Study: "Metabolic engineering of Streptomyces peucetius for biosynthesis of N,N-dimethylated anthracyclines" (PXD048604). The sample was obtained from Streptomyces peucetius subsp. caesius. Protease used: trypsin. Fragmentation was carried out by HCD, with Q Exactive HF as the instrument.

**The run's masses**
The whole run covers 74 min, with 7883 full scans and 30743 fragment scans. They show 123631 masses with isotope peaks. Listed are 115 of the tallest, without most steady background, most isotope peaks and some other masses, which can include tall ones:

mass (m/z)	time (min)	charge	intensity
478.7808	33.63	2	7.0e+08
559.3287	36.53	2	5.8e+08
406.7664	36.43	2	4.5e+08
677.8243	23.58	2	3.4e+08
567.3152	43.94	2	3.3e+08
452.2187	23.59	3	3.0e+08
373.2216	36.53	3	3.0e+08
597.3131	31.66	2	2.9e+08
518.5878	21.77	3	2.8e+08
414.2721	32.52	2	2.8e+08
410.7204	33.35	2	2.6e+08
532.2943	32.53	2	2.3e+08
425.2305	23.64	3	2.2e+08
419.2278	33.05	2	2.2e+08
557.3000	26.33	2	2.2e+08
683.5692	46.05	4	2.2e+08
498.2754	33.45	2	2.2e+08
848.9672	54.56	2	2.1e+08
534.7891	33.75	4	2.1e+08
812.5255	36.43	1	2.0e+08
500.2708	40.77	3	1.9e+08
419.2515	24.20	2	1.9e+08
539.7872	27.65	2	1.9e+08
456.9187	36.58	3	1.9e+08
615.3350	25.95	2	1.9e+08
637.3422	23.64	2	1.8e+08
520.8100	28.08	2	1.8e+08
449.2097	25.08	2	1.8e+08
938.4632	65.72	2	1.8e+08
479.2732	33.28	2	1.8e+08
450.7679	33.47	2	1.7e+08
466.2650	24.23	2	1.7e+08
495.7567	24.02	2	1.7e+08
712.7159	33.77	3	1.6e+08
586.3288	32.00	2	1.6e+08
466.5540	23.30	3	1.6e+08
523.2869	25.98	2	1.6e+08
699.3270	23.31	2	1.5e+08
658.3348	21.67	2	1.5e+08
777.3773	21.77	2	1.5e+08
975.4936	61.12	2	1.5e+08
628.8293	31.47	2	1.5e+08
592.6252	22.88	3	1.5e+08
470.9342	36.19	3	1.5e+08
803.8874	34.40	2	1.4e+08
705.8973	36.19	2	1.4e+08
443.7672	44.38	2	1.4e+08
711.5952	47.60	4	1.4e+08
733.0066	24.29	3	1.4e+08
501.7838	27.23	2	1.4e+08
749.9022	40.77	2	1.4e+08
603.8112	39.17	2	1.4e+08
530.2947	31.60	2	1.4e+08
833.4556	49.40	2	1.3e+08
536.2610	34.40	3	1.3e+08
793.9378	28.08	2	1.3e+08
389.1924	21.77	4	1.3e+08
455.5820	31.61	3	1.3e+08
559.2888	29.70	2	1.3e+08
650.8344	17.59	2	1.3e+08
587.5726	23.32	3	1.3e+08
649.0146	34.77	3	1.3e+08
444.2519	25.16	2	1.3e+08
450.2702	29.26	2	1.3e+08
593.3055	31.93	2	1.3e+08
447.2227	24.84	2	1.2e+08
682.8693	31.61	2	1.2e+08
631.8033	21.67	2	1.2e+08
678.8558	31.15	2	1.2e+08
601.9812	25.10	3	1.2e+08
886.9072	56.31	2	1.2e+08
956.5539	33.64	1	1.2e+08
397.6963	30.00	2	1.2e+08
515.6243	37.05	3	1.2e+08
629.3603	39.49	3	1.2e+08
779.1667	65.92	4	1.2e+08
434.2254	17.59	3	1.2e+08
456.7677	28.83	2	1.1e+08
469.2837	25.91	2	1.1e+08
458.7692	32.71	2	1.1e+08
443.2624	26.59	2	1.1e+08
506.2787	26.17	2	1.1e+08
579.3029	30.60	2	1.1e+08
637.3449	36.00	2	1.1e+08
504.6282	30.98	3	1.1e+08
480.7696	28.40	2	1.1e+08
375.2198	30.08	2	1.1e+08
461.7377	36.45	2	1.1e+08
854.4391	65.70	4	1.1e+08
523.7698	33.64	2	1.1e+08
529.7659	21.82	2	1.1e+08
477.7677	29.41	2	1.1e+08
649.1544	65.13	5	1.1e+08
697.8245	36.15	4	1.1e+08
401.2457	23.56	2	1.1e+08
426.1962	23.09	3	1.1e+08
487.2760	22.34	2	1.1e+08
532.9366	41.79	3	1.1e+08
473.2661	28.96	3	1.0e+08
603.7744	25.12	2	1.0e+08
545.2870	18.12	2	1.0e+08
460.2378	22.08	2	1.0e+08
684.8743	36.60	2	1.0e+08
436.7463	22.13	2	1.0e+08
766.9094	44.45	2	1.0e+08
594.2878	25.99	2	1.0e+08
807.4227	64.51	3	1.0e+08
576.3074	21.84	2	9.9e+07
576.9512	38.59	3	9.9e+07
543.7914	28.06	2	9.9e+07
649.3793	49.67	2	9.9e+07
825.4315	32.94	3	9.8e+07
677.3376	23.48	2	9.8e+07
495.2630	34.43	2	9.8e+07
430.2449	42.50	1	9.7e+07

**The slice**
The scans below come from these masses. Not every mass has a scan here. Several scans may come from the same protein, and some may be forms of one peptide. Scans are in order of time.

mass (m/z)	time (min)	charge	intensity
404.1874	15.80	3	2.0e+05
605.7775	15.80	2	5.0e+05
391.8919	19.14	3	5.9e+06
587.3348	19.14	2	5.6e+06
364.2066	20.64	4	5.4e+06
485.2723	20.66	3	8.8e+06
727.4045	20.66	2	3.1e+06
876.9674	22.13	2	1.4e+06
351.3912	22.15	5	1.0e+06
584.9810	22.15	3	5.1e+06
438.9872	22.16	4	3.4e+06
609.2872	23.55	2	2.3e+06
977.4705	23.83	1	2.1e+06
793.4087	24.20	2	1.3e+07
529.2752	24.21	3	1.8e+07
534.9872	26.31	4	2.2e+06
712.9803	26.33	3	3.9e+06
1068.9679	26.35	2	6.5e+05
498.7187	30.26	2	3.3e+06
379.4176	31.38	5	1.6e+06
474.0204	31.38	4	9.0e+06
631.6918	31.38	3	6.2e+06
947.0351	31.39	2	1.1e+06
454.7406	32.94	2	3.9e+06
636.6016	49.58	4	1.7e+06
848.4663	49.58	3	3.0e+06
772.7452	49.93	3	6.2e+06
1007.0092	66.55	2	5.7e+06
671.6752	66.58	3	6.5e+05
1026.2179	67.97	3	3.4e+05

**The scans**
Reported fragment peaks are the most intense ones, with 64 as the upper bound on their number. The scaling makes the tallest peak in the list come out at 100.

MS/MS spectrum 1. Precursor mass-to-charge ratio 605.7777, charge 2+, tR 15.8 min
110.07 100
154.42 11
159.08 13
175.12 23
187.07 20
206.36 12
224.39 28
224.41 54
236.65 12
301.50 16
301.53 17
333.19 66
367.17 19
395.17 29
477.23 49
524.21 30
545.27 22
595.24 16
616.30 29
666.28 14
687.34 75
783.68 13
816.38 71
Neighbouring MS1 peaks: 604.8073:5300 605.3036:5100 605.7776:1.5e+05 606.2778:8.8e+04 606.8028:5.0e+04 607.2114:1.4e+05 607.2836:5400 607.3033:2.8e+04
Match: DAAHEAAPDGTR
Assignment confidence: confident, 99%
Fragment matches: 110.07 imm. H, 687.34 y7, 816.38 y8, 333.19 y3, 477.23 y9²⁺, 524.21 b5, 616.30 y6, 395.17 b4, 175.12 y1, 545.27 y5, 187.07 b2, 367.17 a4, 595.24 b6, 666.28 b7, 159.08 a2

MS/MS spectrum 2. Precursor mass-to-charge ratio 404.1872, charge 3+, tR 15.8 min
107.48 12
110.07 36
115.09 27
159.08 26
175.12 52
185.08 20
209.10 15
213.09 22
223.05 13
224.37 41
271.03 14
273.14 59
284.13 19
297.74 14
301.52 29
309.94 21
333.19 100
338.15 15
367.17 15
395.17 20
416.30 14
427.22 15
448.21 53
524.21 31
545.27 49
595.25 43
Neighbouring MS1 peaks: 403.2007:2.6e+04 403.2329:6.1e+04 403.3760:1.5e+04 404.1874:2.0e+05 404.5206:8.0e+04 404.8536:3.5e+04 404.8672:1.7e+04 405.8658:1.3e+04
The same neutral mass as scan 1, in a different charge state and at about the same time. The peaks in common include that scan's b4, b5, b6, y1, y3 and y5.
Match: DAAHEAAPDGTR
Assignment confidence: confident, 99%
Fragment matches: 333.19 y3, 273.14 y5²⁺, 448.21 y4, 175.12 y1, 545.27 y5, 595.25 b6, 110.07 imm. H, 524.21 b5, 159.08 a2, 213.09 int. PD, 395.17 b4, 209.10 int. AH, 338.15 int. AHE, 367.17 a4

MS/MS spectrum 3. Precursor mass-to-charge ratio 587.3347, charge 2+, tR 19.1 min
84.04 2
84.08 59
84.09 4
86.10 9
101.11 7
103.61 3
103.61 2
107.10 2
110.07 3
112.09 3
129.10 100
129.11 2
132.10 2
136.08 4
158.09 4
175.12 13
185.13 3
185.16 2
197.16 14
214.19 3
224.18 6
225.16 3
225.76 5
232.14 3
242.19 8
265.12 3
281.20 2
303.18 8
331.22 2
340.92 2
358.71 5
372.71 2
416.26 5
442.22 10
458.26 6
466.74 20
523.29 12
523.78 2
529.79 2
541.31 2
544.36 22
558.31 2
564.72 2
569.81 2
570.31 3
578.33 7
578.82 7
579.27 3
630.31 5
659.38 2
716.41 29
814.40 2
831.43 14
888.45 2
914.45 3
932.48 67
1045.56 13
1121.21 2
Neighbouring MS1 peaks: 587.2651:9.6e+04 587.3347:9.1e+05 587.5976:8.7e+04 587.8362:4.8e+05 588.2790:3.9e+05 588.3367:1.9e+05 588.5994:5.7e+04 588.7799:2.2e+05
Match: KITDGDKLAGR
Assignment confidence: confident, 99%
Protein: DNA-directed RNA polymerase subunit beta (rpoB, A0ABY6IC83)
Fragment matches: 932.48 y9, 84.08 imm. K-NH3, 716.41 y7, 544.36 y5, 466.74 y9²⁺, 831.43 y8, 175.12 y1, 1045.56 y10, 523.29 y10²⁺, 86.10 imm. L/I, 303.18 y3, 242.19 b2, 101.11 a1, 578.33 parent-H2O²⁺, 578.82 parent-NH3²⁺, 458.26 b4, 224.18 b2-H2O, 358.71 y7²⁺, 416.26 y4, 630.31 b6, 158.09 y1-NH3, 232.14 y2, 214.19 a2, 185.13 int. LA, 225.16 b2-NH3, 112.09 imm. R-NH3, 659.38 y6, 814.40 y8-NH3

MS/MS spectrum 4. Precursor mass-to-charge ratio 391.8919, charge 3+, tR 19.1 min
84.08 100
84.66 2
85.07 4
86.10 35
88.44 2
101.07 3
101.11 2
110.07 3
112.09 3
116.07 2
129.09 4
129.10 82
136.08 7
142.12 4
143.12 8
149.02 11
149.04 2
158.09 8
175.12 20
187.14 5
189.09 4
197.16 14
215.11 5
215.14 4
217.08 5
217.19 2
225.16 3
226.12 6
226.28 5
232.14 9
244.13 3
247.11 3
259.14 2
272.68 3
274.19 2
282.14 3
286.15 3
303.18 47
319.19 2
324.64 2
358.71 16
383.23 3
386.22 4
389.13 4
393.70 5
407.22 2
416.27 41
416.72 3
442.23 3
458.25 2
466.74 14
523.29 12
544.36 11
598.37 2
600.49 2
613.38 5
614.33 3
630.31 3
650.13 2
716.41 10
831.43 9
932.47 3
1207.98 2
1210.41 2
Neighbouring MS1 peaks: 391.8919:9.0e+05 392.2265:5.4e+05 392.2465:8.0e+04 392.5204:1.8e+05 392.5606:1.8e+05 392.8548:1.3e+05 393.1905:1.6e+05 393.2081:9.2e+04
The same neutral mass as scan 3, at another charge and at about the same time. The peaks in common include that scan's y4, y5, y7, y7²⁺, y8, y9, y9²⁺ and y10²⁺.
Match: KITDGDKLAGR
Assignment confidence: confident, 99%
Protein: DNA-directed RNA polymerase subunit beta (rpoB, A0ABY6IC83)
Fragment matches: 84.08 imm. K-NH3, 303.18 y3, 416.27 y4, 86.10 imm. L/I, 175.12 y1, 358.71 y7²⁺, 466.74 y9²⁺, 523.29 y10²⁺, 544.36 y5, 716.41 y7, 831.43 y8, 232.14 y2, 158.09 y1-NH3, 217.08 int. TD, 187.14 int. IT-CO, 215.11 y2-NH3, 189.09 int. TD-CO, 389.13 int. TDGD, 386.22 parent-NH3³⁺, 215.14 int. IT, 932.47 y9, 272.68 y5²⁺, 630.31 b6, 225.16 b2-NH3, 112.09 imm. R-NH3, 244.13 int. DK, 286.15 y3-NH3, 407.22 y8-H2O²⁺, 101.11 a1, 458.25 b4

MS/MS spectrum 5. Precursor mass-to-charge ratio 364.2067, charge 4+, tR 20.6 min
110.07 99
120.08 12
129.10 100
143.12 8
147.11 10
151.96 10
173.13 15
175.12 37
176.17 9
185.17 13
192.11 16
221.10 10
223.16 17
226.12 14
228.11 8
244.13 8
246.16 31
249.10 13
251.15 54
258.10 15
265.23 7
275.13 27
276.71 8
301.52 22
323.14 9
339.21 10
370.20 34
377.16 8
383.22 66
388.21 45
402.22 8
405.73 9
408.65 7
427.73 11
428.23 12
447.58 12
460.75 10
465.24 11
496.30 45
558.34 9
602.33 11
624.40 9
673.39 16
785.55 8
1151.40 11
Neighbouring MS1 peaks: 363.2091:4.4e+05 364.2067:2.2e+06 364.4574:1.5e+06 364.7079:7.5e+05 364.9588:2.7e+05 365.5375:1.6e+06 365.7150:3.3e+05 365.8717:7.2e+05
Match: LHHLVDDKLHAR
Assignment confidence: confident, 99%
Protein: DNA-directed RNA polymerase subunit beta (rpoB, A0ABY6IC83)
Fragment matches: 110.07 imm. H, 383.22 y3, 251.15 b2, 496.30 y4, 388.21 b3, 175.12 y1, 246.16 y2, 275.13 int. HH, 223.16 a2, 192.11 y3²⁺, 447.58 y11³⁺, 428.23 y7²⁺ M+1, 427.73 y7²⁺, 465.24 int. HLVD, 624.40 y5, 244.13 int. DK

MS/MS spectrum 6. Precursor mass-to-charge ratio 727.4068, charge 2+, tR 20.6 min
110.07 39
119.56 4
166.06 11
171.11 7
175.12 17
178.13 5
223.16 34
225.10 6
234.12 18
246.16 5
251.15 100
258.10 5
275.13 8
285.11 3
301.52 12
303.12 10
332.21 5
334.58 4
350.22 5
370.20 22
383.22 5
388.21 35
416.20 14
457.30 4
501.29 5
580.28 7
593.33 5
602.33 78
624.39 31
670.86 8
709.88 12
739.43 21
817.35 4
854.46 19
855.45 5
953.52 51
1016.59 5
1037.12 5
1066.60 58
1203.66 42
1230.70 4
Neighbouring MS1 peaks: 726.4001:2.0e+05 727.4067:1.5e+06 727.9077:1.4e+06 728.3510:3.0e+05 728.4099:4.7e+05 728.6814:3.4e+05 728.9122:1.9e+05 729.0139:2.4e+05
The same neutral mass as scan 5, at another charge and at about the same time. The peaks in common include scan 5's b2, b3, y1, y2, y3 and y5.
Match: LHHLVDDKLHAR
Assignment confidence: confident, 99%
Protein: DNA-directed RNA polymerase subunit beta (rpoB, A0ABY6IC83)
Fragment matches: 251.15 b2, 602.33 y10²⁺, 1066.60 y9, 953.52 y8, 1203.66 y10, 110.07 imm. H, 388.21 b3, 223.16 a2, 624.39 y5, 370.20 b3-H2O, 739.43 y6, 854.46 y7, 175.12 y1, 275.13 int. HH, 670.86 y11²⁺, 593.33 y10-H2O²⁺, 501.29 b4, 350.22 int. HLV, 246.16 y2, 383.22 y3

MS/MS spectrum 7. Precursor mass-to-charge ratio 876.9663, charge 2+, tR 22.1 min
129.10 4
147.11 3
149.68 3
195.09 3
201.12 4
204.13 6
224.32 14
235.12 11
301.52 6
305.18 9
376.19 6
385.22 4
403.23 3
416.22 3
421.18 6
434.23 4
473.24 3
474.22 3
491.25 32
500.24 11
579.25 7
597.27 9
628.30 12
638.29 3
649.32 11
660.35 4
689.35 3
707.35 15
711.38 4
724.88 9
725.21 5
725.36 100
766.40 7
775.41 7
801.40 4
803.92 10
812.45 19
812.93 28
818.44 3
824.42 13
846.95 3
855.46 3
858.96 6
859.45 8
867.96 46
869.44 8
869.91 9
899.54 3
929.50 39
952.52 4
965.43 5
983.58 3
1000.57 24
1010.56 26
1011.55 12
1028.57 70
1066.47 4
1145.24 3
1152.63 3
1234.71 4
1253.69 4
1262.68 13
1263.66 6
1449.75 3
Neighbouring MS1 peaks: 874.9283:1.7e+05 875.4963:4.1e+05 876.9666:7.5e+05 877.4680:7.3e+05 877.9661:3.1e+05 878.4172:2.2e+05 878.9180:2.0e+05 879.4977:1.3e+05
Match: EVRDTSLKVPHGETGK
Assignment confidence: confident, 99%
Protein: DNA-directed RNA polymerase subunit beta (rpoB, A0ABY6IC83)
Fragment matches: 725.36 y7, 1028.57 b9, 867.96 parent-H2O²⁺, 929.50 b8, 491.25 y5, 1010.56 b9-H2O, 1000.57 a9, 812.45 y15²⁺, 707.35 y7-H2O, 824.42 y8, 1262.68 b11, 1011.55 b9-NH3, 628.30 y6, 235.12 int. PH, 500.24 b4, 803.92 b15²⁺, 305.18 y3, 724.88 b13²⁺, 775.41 b14²⁺, 579.25 int. PHGETG, 766.40 b14-H2O²⁺, 204.13 y2, 421.18 int. PHGE, 201.12 a2, 801.40 b7, 952.52 y9, 660.35 b12²⁺, 1253.69 y12, 129.10 y1-H2O, 385.22 b3, 434.23 y4, 473.24 y5-H2O, 147.11 y1, 416.22 y4-H2O, 1152.63 y11, 474.22 y5-NH3, 195.09 int. HG

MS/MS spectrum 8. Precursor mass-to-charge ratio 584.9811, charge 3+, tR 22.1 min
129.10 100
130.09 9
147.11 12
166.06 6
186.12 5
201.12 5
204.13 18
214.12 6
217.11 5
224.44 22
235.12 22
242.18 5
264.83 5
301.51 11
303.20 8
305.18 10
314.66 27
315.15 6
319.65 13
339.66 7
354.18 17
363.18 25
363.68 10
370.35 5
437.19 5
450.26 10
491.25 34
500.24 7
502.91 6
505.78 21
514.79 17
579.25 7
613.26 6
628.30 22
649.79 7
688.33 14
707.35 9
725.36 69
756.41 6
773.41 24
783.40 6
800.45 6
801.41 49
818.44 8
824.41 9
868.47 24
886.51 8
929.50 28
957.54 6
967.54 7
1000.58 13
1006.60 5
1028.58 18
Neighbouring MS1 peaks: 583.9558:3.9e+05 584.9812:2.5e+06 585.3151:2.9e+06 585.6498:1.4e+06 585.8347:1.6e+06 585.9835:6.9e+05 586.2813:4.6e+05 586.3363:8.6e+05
The same neutral mass as scan 7, at another charge and at about the same time. Shared peaks include that scan's b8, b9, y1, y2, y3, y5, y6 and y7.
Match: EVRDTSLKVPHGETGK
Assignment confidence: confident, 99%
Protein: DNA-directed RNA polymerase subunit beta (rpoB, A0ABY6IC83)
Fragment matches: 129.10 y1-H2O, 725.36 y7, 801.41 b7, 491.25 y5, 929.50 b8, 314.66 y6²⁺, 363.18 y7²⁺, 773.41 a7, 235.12 int. PH, 628.30 y6, 505.78 b9-H2O²⁺, 204.13 y2, 1028.58 b9, 514.79 b9²⁺, 354.18 y7-H2O²⁺, 688.33 b6, 1000.58 a9, 147.11 y1, 305.18 y3, 707.35 y7-H2O, 130.09 y1-NH3, 500.24 b4, 579.25 int. PHGETG, 783.40 b7-H2O, 201.12 a2, 186.12 y2-H2O, 242.18 int. LK
Likely co-fragmented peptide: AAAAALRQDVGK/2 at m/z 585.83, with 214.12 b3, 303.20 y3, 868.47 b9, 886.51 y8, 957.54 y9, 967.54 b10

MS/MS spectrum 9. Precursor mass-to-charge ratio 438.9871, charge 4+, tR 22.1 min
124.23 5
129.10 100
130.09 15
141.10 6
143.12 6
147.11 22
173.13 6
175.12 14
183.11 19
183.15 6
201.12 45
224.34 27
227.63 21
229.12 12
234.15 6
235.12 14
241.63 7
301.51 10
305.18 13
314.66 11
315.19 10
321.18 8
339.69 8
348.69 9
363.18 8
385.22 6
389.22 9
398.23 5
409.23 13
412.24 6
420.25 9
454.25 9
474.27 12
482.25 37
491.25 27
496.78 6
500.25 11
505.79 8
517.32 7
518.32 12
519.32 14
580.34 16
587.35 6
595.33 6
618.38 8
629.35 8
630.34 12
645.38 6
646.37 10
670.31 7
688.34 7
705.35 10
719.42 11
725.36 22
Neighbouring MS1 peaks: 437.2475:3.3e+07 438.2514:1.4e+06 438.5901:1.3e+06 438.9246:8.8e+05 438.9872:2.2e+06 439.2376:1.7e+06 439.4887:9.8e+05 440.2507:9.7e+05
Same neutral mass as scan 7, in a different charge state and at about the same time. The peaks in common include that scan's b3, b4, y1, y3, y5 and y7.
Match: EVRDTSLKVPHGETGK
Assignment confidence: confident, 99%
Protein: DNA-directed RNA polymerase subunit beta (rpoB, A0ABY6IC83)
Fragment matches: 129.10 y1-H2O, 201.12 a2, 491.25 y5, 725.36 y7, 147.11 y1, 130.09 y1-NH3, 305.18 y3, 229.12 b2, 314.66 y6²⁺, 500.25 b4, 505.79 b9-H2O²⁺, 363.18 y7²⁺, 670.31 b6-H2O, 385.22 b3

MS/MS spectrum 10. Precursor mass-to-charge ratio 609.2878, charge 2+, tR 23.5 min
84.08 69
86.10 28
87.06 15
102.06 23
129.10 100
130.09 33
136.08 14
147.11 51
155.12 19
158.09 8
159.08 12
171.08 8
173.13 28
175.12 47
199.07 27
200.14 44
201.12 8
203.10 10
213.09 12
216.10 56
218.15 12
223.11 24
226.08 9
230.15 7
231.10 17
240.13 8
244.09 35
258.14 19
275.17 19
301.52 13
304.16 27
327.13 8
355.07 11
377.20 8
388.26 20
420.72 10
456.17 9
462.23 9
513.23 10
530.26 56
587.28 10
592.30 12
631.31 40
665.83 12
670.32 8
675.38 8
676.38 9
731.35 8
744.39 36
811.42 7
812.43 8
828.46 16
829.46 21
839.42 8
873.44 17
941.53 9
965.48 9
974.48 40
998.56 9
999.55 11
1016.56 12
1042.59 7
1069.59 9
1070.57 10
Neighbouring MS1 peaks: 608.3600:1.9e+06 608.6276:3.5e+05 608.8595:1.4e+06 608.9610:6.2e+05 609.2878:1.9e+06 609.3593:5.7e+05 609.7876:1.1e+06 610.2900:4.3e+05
Match: [+57.0215]-GETELTPEER
Assignment confidence: possible, 55%
Not ruled out: GE[+57.0215]TELTPEER - unlikely, 15%
Localization is not certain.
Protein: DNA-directed RNA polymerase subunit beta (rpoB, A0ABY6IC83), if the peptide is right
Fragment matches, assuming the first: 216.10 a2, 530.26 y4, 175.12 y1, 631.31 y5, 974.48 y8, 744.39 y6, 244.09 b2, 86.10 imm. L/I, 304.16 y2, 102.06 imm. E, 873.44 y7, 87.06 a1, 513.23 y4-NH3, 226.08 b2-H2O, 456.17 b4-H2O, 327.13 b3-H2O, 158.09 y1-NH3

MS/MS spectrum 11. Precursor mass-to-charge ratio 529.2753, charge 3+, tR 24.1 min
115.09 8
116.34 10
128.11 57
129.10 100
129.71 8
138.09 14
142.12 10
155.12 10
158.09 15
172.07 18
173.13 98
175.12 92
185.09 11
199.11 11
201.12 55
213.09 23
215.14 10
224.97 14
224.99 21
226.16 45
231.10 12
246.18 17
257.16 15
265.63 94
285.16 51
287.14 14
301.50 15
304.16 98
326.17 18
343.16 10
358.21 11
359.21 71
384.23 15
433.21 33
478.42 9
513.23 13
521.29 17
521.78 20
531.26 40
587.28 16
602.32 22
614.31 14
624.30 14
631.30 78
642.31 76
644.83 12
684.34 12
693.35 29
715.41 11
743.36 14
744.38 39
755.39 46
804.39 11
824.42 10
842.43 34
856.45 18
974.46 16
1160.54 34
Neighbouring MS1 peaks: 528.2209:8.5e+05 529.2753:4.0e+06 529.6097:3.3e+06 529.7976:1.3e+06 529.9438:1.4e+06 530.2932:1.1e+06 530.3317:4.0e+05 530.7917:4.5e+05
Match: VTPKGETELTPEER
Assignment confidence: confident, 99%
Protein: DNA-directed RNA polymerase subunit beta (rpoB, A0ABY6IC83)
Fragment matches: 304.16 y2, 173.13 a2, 265.63 y4²⁺, 175.12 y1, 631.30 y5, 642.31 int. PKGETE, 201.12 b2, 226.16 int. PK, 744.38 y6, 842.43 b8, 1160.54 y10, 433.21 y3, 693.35 y12²⁺, 213.09 int. ET-H2O, 974.46 y8, 384.23 int. TPKG, 158.09 y1-NH3, 287.14 y2-NH3, 513.23 y4-NH3, 684.34 y12-H2O²⁺, 231.10 int. ET, 644.83 y11²⁺, 199.11 int. TP, 824.42 b8-H2O, 215.14 int. LT

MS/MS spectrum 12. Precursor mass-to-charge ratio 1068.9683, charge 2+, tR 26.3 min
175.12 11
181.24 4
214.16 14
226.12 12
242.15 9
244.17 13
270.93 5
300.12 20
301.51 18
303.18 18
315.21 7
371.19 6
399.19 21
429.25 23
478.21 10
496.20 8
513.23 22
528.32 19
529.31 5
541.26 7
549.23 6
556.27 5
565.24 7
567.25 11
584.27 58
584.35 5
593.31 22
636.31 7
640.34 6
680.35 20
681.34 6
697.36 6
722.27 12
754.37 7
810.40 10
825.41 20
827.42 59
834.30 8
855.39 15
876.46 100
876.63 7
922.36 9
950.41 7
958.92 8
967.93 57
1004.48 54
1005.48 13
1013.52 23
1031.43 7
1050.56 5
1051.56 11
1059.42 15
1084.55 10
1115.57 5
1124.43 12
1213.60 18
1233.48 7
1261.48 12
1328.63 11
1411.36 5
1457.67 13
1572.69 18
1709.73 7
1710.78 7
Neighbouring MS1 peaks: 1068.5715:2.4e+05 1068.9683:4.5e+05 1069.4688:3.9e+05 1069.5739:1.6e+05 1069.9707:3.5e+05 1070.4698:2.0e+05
Match: SDPQHDEDEAHPVSPSFSR
Assignment confidence: confident, 99%
Fragment matches: 876.46 y8, 967.93 y17²⁺, 1013.52 y9, 593.31 y5, 300.12 b3, 680.35 y6, 1572.69 y14, 1213.60 y11, 855.39 y15²⁺, 1457.67 y13, 1124.43 b10, 722.27 int. PQHDED, 1261.48 b11, 175.12 y1, 1328.63 y12, 478.21 int. DPQH, 1084.55 y10, 958.92 y17-H2O²⁺, 1709.73 y15, 565.24 b5, 1233.48 a11, 371.19 int. VSPS

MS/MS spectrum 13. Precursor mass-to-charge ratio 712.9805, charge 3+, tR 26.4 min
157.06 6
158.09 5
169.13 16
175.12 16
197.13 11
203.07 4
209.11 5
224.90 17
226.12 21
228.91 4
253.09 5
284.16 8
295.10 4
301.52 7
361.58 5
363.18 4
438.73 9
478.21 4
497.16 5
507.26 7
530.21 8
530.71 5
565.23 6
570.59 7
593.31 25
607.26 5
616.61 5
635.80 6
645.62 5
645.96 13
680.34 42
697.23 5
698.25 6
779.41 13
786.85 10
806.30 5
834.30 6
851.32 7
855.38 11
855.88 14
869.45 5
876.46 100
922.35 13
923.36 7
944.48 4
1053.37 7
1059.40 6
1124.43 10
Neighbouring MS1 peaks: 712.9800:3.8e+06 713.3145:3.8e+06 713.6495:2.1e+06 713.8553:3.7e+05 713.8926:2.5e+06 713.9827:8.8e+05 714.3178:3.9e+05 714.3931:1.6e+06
Same neutral mass as scan 12, in a different charge state and at about the same time. The peaks in common include that scan's b5, b10, y1, y5, y6, y8 and y15²⁺.
Match: SDPQHDEDEAHPVSPSFSR
Assignment confidence: confident, 99%
Fragment matches: 876.46 y8, 680.34 y6, 593.31 y5, 226.12 int. PQ, 169.13 int. PV-CO, 175.12 y1, 779.41 y7, 855.38 y15²⁺, 197.13 int. PV, 786.85 y14²⁺, 1124.43 b10, 438.73 y8²⁺, 284.16 int. PVS, 1053.37 b9, 507.26 y9²⁺, 565.23 b5, 497.16 int. HDED, 645.62 y17³⁺, 253.09 int. HD, 209.11 int. AH, 158.09 y1-NH3, 363.18 int. PQH, 203.07 b2, 478.21 int. DPQH

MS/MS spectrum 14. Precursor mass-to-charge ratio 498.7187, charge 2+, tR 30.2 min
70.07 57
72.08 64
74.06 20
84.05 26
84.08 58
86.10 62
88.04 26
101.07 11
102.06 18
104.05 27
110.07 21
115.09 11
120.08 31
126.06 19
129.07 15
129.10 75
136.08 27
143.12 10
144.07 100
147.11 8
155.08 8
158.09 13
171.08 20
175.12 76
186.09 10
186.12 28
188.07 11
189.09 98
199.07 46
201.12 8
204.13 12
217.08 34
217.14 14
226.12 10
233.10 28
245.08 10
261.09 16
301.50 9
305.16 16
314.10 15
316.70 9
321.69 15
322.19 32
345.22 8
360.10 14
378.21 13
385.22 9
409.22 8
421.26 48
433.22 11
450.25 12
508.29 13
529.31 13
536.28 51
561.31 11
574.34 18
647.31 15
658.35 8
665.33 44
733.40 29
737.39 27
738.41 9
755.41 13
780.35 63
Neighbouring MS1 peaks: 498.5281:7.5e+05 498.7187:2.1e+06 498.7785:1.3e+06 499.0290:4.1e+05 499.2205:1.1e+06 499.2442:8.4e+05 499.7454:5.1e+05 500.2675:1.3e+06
Match: DTDEDVFR
Assignment confidence: confident, 99%
Protein: DNA-directed RNA polymerase subunit beta (rpoB, A0ABY6IC83)
Fragment matches: 189.09 a2, 175.12 y1, 72.08 imm. V, 780.35 y6, 536.28 y4, 421.26 y3, 199.07 b2-H2O, 665.33 y5, 217.08 b2, 322.19 y2, 120.08 imm. F, 88.04 a1, 84.05 imm. E-H2O, 74.06 imm. T, 102.06 imm. E, 305.16 y2-NH3, 314.10 b3-H2O, 647.31 y5-H2O, 360.10 int. DED, 158.09 y1-NH3, 245.08 int. DE

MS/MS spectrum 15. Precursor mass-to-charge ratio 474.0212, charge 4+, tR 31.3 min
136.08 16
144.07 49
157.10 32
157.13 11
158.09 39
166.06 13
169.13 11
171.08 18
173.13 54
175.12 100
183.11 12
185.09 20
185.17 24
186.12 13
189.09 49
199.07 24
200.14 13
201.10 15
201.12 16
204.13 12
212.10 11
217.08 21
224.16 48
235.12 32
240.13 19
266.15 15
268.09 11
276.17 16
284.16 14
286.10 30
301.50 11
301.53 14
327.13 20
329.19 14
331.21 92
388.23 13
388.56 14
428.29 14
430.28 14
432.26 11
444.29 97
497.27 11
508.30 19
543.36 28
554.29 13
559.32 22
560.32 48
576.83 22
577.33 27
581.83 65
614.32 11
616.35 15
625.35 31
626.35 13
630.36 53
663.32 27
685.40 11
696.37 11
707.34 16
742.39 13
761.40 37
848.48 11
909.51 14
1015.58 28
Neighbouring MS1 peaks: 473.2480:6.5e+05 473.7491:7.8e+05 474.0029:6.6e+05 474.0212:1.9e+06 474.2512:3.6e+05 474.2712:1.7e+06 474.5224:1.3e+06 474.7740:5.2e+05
Match: DTSLKVPHGETGKVIGVR
Assignment confidence: probable, 90%
Protein: DNA-directed RNA polymerase subunit beta (rpoB, A0ABY6IC83)
Fragment matches: 175.12 y1, 444.29 y4, 331.21 y3, 189.09 a2, 158.09 y1-NH3, 625.35 y12²⁺, 286.10 b3-H2O, 1015.58 y10, 543.36 y5, 577.33 y11²⁺ M+1, 199.07 b2-H2O, 576.83 y11²⁺, 217.08 b2, 508.30 y10²⁺, 616.35 y12-H2O²⁺, 428.29 int. SLKV, 626.35 b6-H2O

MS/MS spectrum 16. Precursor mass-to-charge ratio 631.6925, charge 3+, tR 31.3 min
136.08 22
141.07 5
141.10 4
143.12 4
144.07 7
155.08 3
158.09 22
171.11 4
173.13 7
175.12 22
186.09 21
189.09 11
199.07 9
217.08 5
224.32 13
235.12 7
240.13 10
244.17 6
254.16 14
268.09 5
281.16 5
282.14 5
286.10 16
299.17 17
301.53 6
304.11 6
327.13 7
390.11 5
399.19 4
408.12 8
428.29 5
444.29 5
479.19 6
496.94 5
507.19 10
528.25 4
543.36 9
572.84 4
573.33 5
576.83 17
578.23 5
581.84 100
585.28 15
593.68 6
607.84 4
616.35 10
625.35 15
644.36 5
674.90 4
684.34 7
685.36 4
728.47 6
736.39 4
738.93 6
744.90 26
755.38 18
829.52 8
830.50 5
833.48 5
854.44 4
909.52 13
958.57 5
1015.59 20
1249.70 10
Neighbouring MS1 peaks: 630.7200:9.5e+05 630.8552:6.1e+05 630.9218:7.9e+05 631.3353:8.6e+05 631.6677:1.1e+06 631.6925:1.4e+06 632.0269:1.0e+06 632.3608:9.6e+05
The same neutral mass as scan 15, at another charge and at about the same time. Shared peaks include scan 15's b2, y1, y4, y5, y10, y11²⁺ and y12²⁺.
Match: DTSLKVPHGETGKVIGVR
Assignment confidence: confident, 99%
Protein: DNA-directed RNA polymerase subunit beta (rpoB, A0ABY6IC83)
Fragment matches: 175.12 y1, 158.09 y1-NH3, 1015.59 y10, 576.83 y11²⁺, 286.10 b3-H2O, 625.35 y12²⁺, 189.09 a2, 616.35 y12-H2O²⁺, 1249.70 y12, 199.07 b2-H2O, 543.36 y5, 829.52 y8, 728.47 y7, 738.93 y14²⁺, 304.11 b3, 444.29 y4, 217.08 b2, 428.29 int. SLKV, 958.57 y9, 644.36 b6, 674.90 y13²⁺, 399.19 b4-H2O

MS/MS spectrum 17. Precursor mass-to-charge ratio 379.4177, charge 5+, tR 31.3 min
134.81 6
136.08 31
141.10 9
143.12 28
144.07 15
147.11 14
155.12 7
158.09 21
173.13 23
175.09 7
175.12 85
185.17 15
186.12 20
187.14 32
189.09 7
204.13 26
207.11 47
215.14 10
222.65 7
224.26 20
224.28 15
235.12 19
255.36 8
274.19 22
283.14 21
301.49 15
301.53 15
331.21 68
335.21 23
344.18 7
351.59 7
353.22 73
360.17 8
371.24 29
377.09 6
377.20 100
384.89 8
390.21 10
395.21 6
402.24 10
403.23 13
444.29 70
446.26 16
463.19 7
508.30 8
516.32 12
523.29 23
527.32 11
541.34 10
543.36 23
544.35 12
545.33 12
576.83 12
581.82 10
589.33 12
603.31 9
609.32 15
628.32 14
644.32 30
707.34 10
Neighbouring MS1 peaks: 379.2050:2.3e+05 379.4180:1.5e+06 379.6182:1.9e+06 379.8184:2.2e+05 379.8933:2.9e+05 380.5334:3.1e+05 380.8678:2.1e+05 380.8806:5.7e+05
The same neutral mass as scan 16, in a different charge state and at about the same time. Recurring here: scan 16's y1, y4, y5 and y11²⁺.
Match: DTSLKVPHGETGKVIGVR
Assignment confidence: probable, 90%
Protein: DNA-directed RNA polymerase subunit beta (rpoB, A0ABY6IC83)
Fragment matches: 175.12 y1, 444.29 y4, 331.21 y3, 543.36 y5, 274.19 y2, 158.09 y1-NH3, 576.83 y11²⁺, 508.30 y10²⁺, 384.89 y11³⁺, 189.09 a2, 222.65 y4²⁺

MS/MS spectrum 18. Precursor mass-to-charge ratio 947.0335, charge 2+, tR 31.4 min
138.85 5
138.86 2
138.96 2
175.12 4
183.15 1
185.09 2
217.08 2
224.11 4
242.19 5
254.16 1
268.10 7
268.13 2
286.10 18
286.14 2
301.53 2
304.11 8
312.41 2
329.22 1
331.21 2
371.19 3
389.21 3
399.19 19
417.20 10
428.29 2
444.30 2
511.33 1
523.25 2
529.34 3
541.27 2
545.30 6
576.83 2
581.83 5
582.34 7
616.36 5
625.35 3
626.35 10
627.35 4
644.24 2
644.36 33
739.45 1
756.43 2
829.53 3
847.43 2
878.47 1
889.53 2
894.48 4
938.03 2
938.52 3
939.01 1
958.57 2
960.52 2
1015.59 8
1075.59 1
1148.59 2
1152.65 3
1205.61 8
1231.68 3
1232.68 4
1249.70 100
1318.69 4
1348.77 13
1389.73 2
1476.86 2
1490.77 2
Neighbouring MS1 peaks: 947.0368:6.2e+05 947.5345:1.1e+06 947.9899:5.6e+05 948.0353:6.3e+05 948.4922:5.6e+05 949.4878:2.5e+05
Same neutral mass as scan 17, at another charge and at about the same time. Recurring here: scan 17's y1, y3, y4 and y11²⁺.
Match: DTSLKVPHGETGKVIGVR
Assignment confidence: confident, 99%
Protein: DNA-directed RNA polymerase subunit beta (rpoB, A0ABY6IC83)
Fragment matches: 1249.70 y12, 644.36 b6, 399.19 b4-H2O, 286.10 b3-H2O, 1348.77 y13, 626.35 b6-H2O, 417.20 b4, 304.11 b3, 1015.59 y10, 545.30 b5, 242.19 int. LK, 616.36 a6, 1232.68 y12-NH3, 175.12 y1, 625.35 y12²⁺, 1152.65 y11, 829.53 y8, 389.21 a4, 1231.68 y12-H2O, 938.52 parent-NH3²⁺, 576.83 y11²⁺, 331.21 y3, 217.08 b2, 1476.86 y14, 938.03 parent-H2O²⁺, 889.53 y17²⁺, 444.30 y4, 428.29 int. SLKV, 958.57 y9, 878.47 b8, 329.22 int. SLK
Likely co-fragmented peptide: TTTTTALGSTLATERQDK/2 at m/z 947.99, with 847.43 y7, 1148.59 y10, 1205.61 y11, 1389.73 y13

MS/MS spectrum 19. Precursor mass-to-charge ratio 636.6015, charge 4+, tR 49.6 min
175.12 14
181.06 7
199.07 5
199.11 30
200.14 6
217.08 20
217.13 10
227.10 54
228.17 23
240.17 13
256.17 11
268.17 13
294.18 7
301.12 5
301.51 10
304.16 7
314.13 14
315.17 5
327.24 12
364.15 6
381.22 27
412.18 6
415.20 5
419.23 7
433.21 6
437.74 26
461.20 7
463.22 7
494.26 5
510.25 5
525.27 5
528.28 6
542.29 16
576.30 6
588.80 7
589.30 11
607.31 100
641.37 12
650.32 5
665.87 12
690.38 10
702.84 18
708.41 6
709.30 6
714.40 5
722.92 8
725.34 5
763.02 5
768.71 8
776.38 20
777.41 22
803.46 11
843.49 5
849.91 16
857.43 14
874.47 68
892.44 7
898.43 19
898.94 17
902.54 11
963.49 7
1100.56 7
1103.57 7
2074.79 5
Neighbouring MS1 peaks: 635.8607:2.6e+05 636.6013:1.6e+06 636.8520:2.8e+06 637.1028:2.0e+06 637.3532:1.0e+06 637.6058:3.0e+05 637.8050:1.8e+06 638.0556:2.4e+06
Match: VKVYEAIVKGENIPEPGIPESFK
Assignment confidence: confident, 99%
Protein: DNA-directed RNA polymerase subunit beta (rpoB, A0ABY6IC83)
Fragment matches: 607.31 y5, 874.47 y8, 227.10 int. PE, 199.11 int. PE-CO, 381.22 y3, 437.74 y8²⁺, 228.17 b2, 777.41 y7, 217.08 int. ES, 857.43 y8-NH3, 314.13 int. PES, 268.17 int. PGI, 665.87 b12²⁺, 327.24 b3, 803.46 b7, 589.30 y5-H2O, 902.54 b8, 690.38 b6, 304.16 y5²⁺, 294.18 y2, 1100.56 y10, 463.22 int. VYEA, 461.20 int. PESF, 364.15 int. YEA, 494.26 int. PEPGI, 510.25 y4, 301.12 int. GEN, 199.07 int. ES-H2O

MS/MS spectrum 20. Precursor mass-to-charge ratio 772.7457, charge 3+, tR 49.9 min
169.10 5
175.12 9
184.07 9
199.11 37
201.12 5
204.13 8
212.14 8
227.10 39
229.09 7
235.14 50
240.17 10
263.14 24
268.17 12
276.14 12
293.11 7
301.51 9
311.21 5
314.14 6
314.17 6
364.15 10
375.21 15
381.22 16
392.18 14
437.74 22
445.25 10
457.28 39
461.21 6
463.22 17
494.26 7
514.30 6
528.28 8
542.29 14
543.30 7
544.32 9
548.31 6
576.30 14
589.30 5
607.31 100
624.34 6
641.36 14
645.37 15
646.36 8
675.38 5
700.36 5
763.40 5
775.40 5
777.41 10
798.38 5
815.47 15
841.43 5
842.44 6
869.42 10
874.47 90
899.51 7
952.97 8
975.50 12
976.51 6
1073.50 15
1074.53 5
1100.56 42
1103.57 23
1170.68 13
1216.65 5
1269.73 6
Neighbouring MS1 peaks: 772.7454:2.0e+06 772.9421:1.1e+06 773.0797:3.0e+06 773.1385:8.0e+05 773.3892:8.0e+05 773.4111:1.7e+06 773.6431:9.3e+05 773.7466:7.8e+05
Compared with scan 19, the neutral mass is about 227.16 Da lighter. Shared peaks include scan 19's y3, y5, y7, y8, y8²⁺ and y10. Moved by the same mass: that scan's b6 to 463.22 (b4 here), b7 to 576.30 (b5 here), b8 to 675.38 (b6 here).
Match: VYEAIVKGENIPEPGIPESFK
Assignment confidence: confident, 99%
Protein: DNA-directed RNA polymerase subunit beta (rpoB, A0ABY6IC83)
Fragment matches: 607.31 y5, 874.47 y8, 235.14 a2, 1100.56 y10, 227.10 int. PE, 199.11 int. PE-CO, 263.14 b2, 1103.57 b10, 437.74 y8²⁺, 463.22 b4, 381.22 y3, 576.30 b5, 392.18 b3, 268.17 int. PGI, 364.15 int. YEA, 777.41 y7, 293.11 int. YE, 494.26 int. PEPGI, 314.17 int. EAI, 314.14 int. PES, 461.21 int. PESF, 548.31 a5, 675.38 b6, 589.30 y5-H2O, 1216.65 b11

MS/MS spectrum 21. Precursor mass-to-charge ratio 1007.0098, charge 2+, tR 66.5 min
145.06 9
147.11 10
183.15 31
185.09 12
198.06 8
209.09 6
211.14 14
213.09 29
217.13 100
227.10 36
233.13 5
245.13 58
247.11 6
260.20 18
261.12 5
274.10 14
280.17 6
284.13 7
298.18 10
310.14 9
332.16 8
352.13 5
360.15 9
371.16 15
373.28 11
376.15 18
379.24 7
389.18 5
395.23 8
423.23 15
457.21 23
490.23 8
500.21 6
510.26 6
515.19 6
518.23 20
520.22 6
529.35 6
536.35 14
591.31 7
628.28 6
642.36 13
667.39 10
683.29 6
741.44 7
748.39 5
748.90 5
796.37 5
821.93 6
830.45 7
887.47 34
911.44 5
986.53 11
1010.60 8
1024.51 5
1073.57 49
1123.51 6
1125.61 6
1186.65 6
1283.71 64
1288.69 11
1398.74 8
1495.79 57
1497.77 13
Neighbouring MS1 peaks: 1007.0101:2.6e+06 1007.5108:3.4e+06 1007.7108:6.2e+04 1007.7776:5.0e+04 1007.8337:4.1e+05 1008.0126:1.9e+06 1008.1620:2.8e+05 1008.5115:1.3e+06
Match: SGEPFPDPISVGYMYILK
Assignment confidence: confident, 99%
Protein: DNA-directed RNA polymerase subunit beta (rpoB, A0ABY6IC83)
Fragment matches: 217.13 int. PF-CO, 1283.71 y11, 245.13 int. PF, 1495.79 y13, 1073.57 y9, 227.10 int. EP, 887.47 y7, 183.15 int. PI-CO, 213.09 int. PD, 457.21 int. PFPD, 518.23 b5, 260.20 y2, 423.23 int. PDPI, 371.16 b4, 274.10 b3, 211.14 int. PI, 536.35 y4, 642.36 y11²⁺, 185.09 int. PD-CO, 986.53 y8, 373.28 y3, 147.11 y1, 667.39 y5, 298.18 int. PIS, 145.06 b2, 360.15 int. FPD, 310.14 int. PDP, 490.23 a5, 1398.74 y12, 830.45 y6, 284.13 int. GEP, 821.93 y14²⁺, 515.19 int. GYMY, 1186.65 y10, 280.17 int. PIS-H2O, 209.09 int. EP-H2O, 500.21 b5-H2O, 510.26 int. PDPIS, 352.13 int. GYM

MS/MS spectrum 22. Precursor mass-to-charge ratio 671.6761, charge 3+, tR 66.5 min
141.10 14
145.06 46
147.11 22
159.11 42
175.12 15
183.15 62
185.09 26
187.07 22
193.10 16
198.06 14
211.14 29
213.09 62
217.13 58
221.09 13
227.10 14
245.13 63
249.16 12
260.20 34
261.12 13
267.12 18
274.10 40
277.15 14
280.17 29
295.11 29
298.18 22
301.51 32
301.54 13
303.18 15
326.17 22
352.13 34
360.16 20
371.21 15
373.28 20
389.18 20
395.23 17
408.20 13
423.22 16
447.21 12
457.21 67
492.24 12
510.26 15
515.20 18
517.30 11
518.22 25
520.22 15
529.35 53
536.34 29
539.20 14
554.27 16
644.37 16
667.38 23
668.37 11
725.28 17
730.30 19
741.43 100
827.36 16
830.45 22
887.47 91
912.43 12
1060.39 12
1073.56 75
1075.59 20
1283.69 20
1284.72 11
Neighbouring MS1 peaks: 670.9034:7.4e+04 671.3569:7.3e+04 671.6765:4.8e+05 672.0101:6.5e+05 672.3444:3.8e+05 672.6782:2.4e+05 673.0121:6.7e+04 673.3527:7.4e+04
Same neutral mass as scan 21, at another charge and at about the same time. Shared peaks include scan 21's y2, y3, y4, y5, y6, y7, y9 and y11.
Match: SGEPFPDPISVGYMYILK
Assignment confidence: confident, 99%
Protein: DNA-directed RNA polymerase subunit beta (rpoB, A0ABY6IC83)
Fragment matches: 887.47 y7, 1073.56 y9, 457.21 int. PFPD, 145.06 b2, 274.10 b3, 352.13 int. GYM, 260.20 y2, 280.17 int. PIS-H2O, 536.34 y4, 518.22 b5, 667.38 y5, 830.45 y6, 298.18 int. PIS, 326.17 int. DPI, 147.11 y1, 373.28 y3, 360.16 int. FPD, 1283.69 y11, 730.30 b7, 827.36 b8, 423.22 int. PDPI, 510.26 int. PDPIS, 408.20 int. MYI

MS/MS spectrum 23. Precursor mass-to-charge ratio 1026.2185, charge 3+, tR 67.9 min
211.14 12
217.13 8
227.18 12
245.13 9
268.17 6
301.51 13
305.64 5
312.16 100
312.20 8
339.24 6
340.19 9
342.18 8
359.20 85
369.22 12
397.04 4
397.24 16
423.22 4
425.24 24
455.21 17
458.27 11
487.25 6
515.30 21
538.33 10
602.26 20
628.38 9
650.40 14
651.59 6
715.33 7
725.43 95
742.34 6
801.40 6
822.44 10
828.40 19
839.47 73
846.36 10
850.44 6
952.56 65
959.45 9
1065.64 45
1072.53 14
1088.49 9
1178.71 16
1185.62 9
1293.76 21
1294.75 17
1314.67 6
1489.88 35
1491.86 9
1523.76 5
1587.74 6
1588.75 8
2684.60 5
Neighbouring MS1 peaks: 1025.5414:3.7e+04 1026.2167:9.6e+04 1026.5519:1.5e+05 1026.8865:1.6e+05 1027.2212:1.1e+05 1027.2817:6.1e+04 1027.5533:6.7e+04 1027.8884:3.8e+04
Match: ILPIEDM[+15.9949]PFLEDGTPVDIILNPLGVPSR
Assignment confidence: confident, 99%
Protein: DNA-directed RNA polymerase subunit beta (rpoB, A0ABY6IC83)
Fragment matches: 312.16 int. PVD, 725.43 y7, 359.20 y3, 839.47 y8, 952.56 y9, 1065.64 y10, 1489.88 y14, 425.24 int. PVDI, 515.30 y5, 1293.76 y12, 828.40 b7, 455.21 int. PIED, 1178.71 y11, 1072.53 b9, 211.14 int. LP, 227.18 b2, 458.27 y4, 822.44 y8-NH3, 1185.62 b10, 340.19 int. PIE, 245.13 y2-NH3, 628.38 y6, 342.18 y3-NH3, 1588.75 b14 M+1, 1314.67 b11, 1587.74 b14, 487.25 int. PFLE, 268.17 int. PLG, 1523.76 b14-CH4SO

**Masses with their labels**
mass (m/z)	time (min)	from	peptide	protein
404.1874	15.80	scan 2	DAAHEAAPDGTR	-
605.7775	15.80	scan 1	DAAHEAAPDGTR	-
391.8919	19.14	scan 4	KITDGDKLAGR	rpoB
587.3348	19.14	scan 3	KITDGDKLAGR	rpoB
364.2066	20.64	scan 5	LHHLVDDKLHAR	rpoB
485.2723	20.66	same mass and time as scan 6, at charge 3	LHHLVDDKLHAR	rpoB
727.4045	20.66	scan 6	LHHLVDDKLHAR	rpoB
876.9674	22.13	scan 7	EVRDTSLKVPHGETGK	rpoB
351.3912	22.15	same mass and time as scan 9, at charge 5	EVRDTSLKVPHGETGK	rpoB
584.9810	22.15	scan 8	EVRDTSLKVPHGETGK	rpoB
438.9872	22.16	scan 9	EVRDTSLKVPHGETGK	rpoB
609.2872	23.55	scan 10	[+57.0215]-GETELTPEER (uncertain)	rpoB, if the peptide is right
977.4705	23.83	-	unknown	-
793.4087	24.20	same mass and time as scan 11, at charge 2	VTPKGETELTPEER	rpoB
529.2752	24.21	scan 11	VTPKGETELTPEER	rpoB
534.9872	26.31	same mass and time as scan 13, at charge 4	SDPQHDEDEAHPVSPSFSR	-
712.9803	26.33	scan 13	SDPQHDEDEAHPVSPSFSR	-
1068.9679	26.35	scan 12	SDPQHDEDEAHPVSPSFSR	-
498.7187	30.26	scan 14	DTDEDVFR	rpoB
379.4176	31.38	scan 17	DTSLKVPHGETGKVIGVR	rpoB
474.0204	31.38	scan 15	DTSLKVPHGETGKVIGVR	rpoB
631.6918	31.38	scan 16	DTSLKVPHGETGKVIGVR	rpoB
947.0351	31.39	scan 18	DTSLKVPHGETGKVIGVR	rpoB
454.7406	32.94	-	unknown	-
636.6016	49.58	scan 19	VKVYEAIVKGENIPEPGIPESFK	rpoB
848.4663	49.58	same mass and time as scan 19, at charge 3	VKVYEAIVKGENIPEPGIPESFK	rpoB
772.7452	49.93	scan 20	VYEAIVKGENIPEPGIPESFK	rpoB
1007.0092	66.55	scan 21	SGEPFPDPISVGYMYILK	rpoB
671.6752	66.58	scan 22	SGEPFPDPISVGYMYILK	rpoB
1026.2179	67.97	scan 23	ILPIEDM[+15.9949]PFLEDGTPVDIILNPLGVPSR	rpoB

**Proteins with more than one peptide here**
- Scans 3, 4, 5, 6, 7, 8, 9, 11, 14, 15, 16, 17, 18, 19, 20, 21, 22 and 23: 10 peptides of DNA-directed RNA polymerase subunit beta (rpoB, A0ABY6IC83). These scans cover residues 792-805, 817-837, 864-874, 884-911, 999-1028, 1084-1106 and 1133-1140 of its 1160 residues. Scan 10 may belong here too.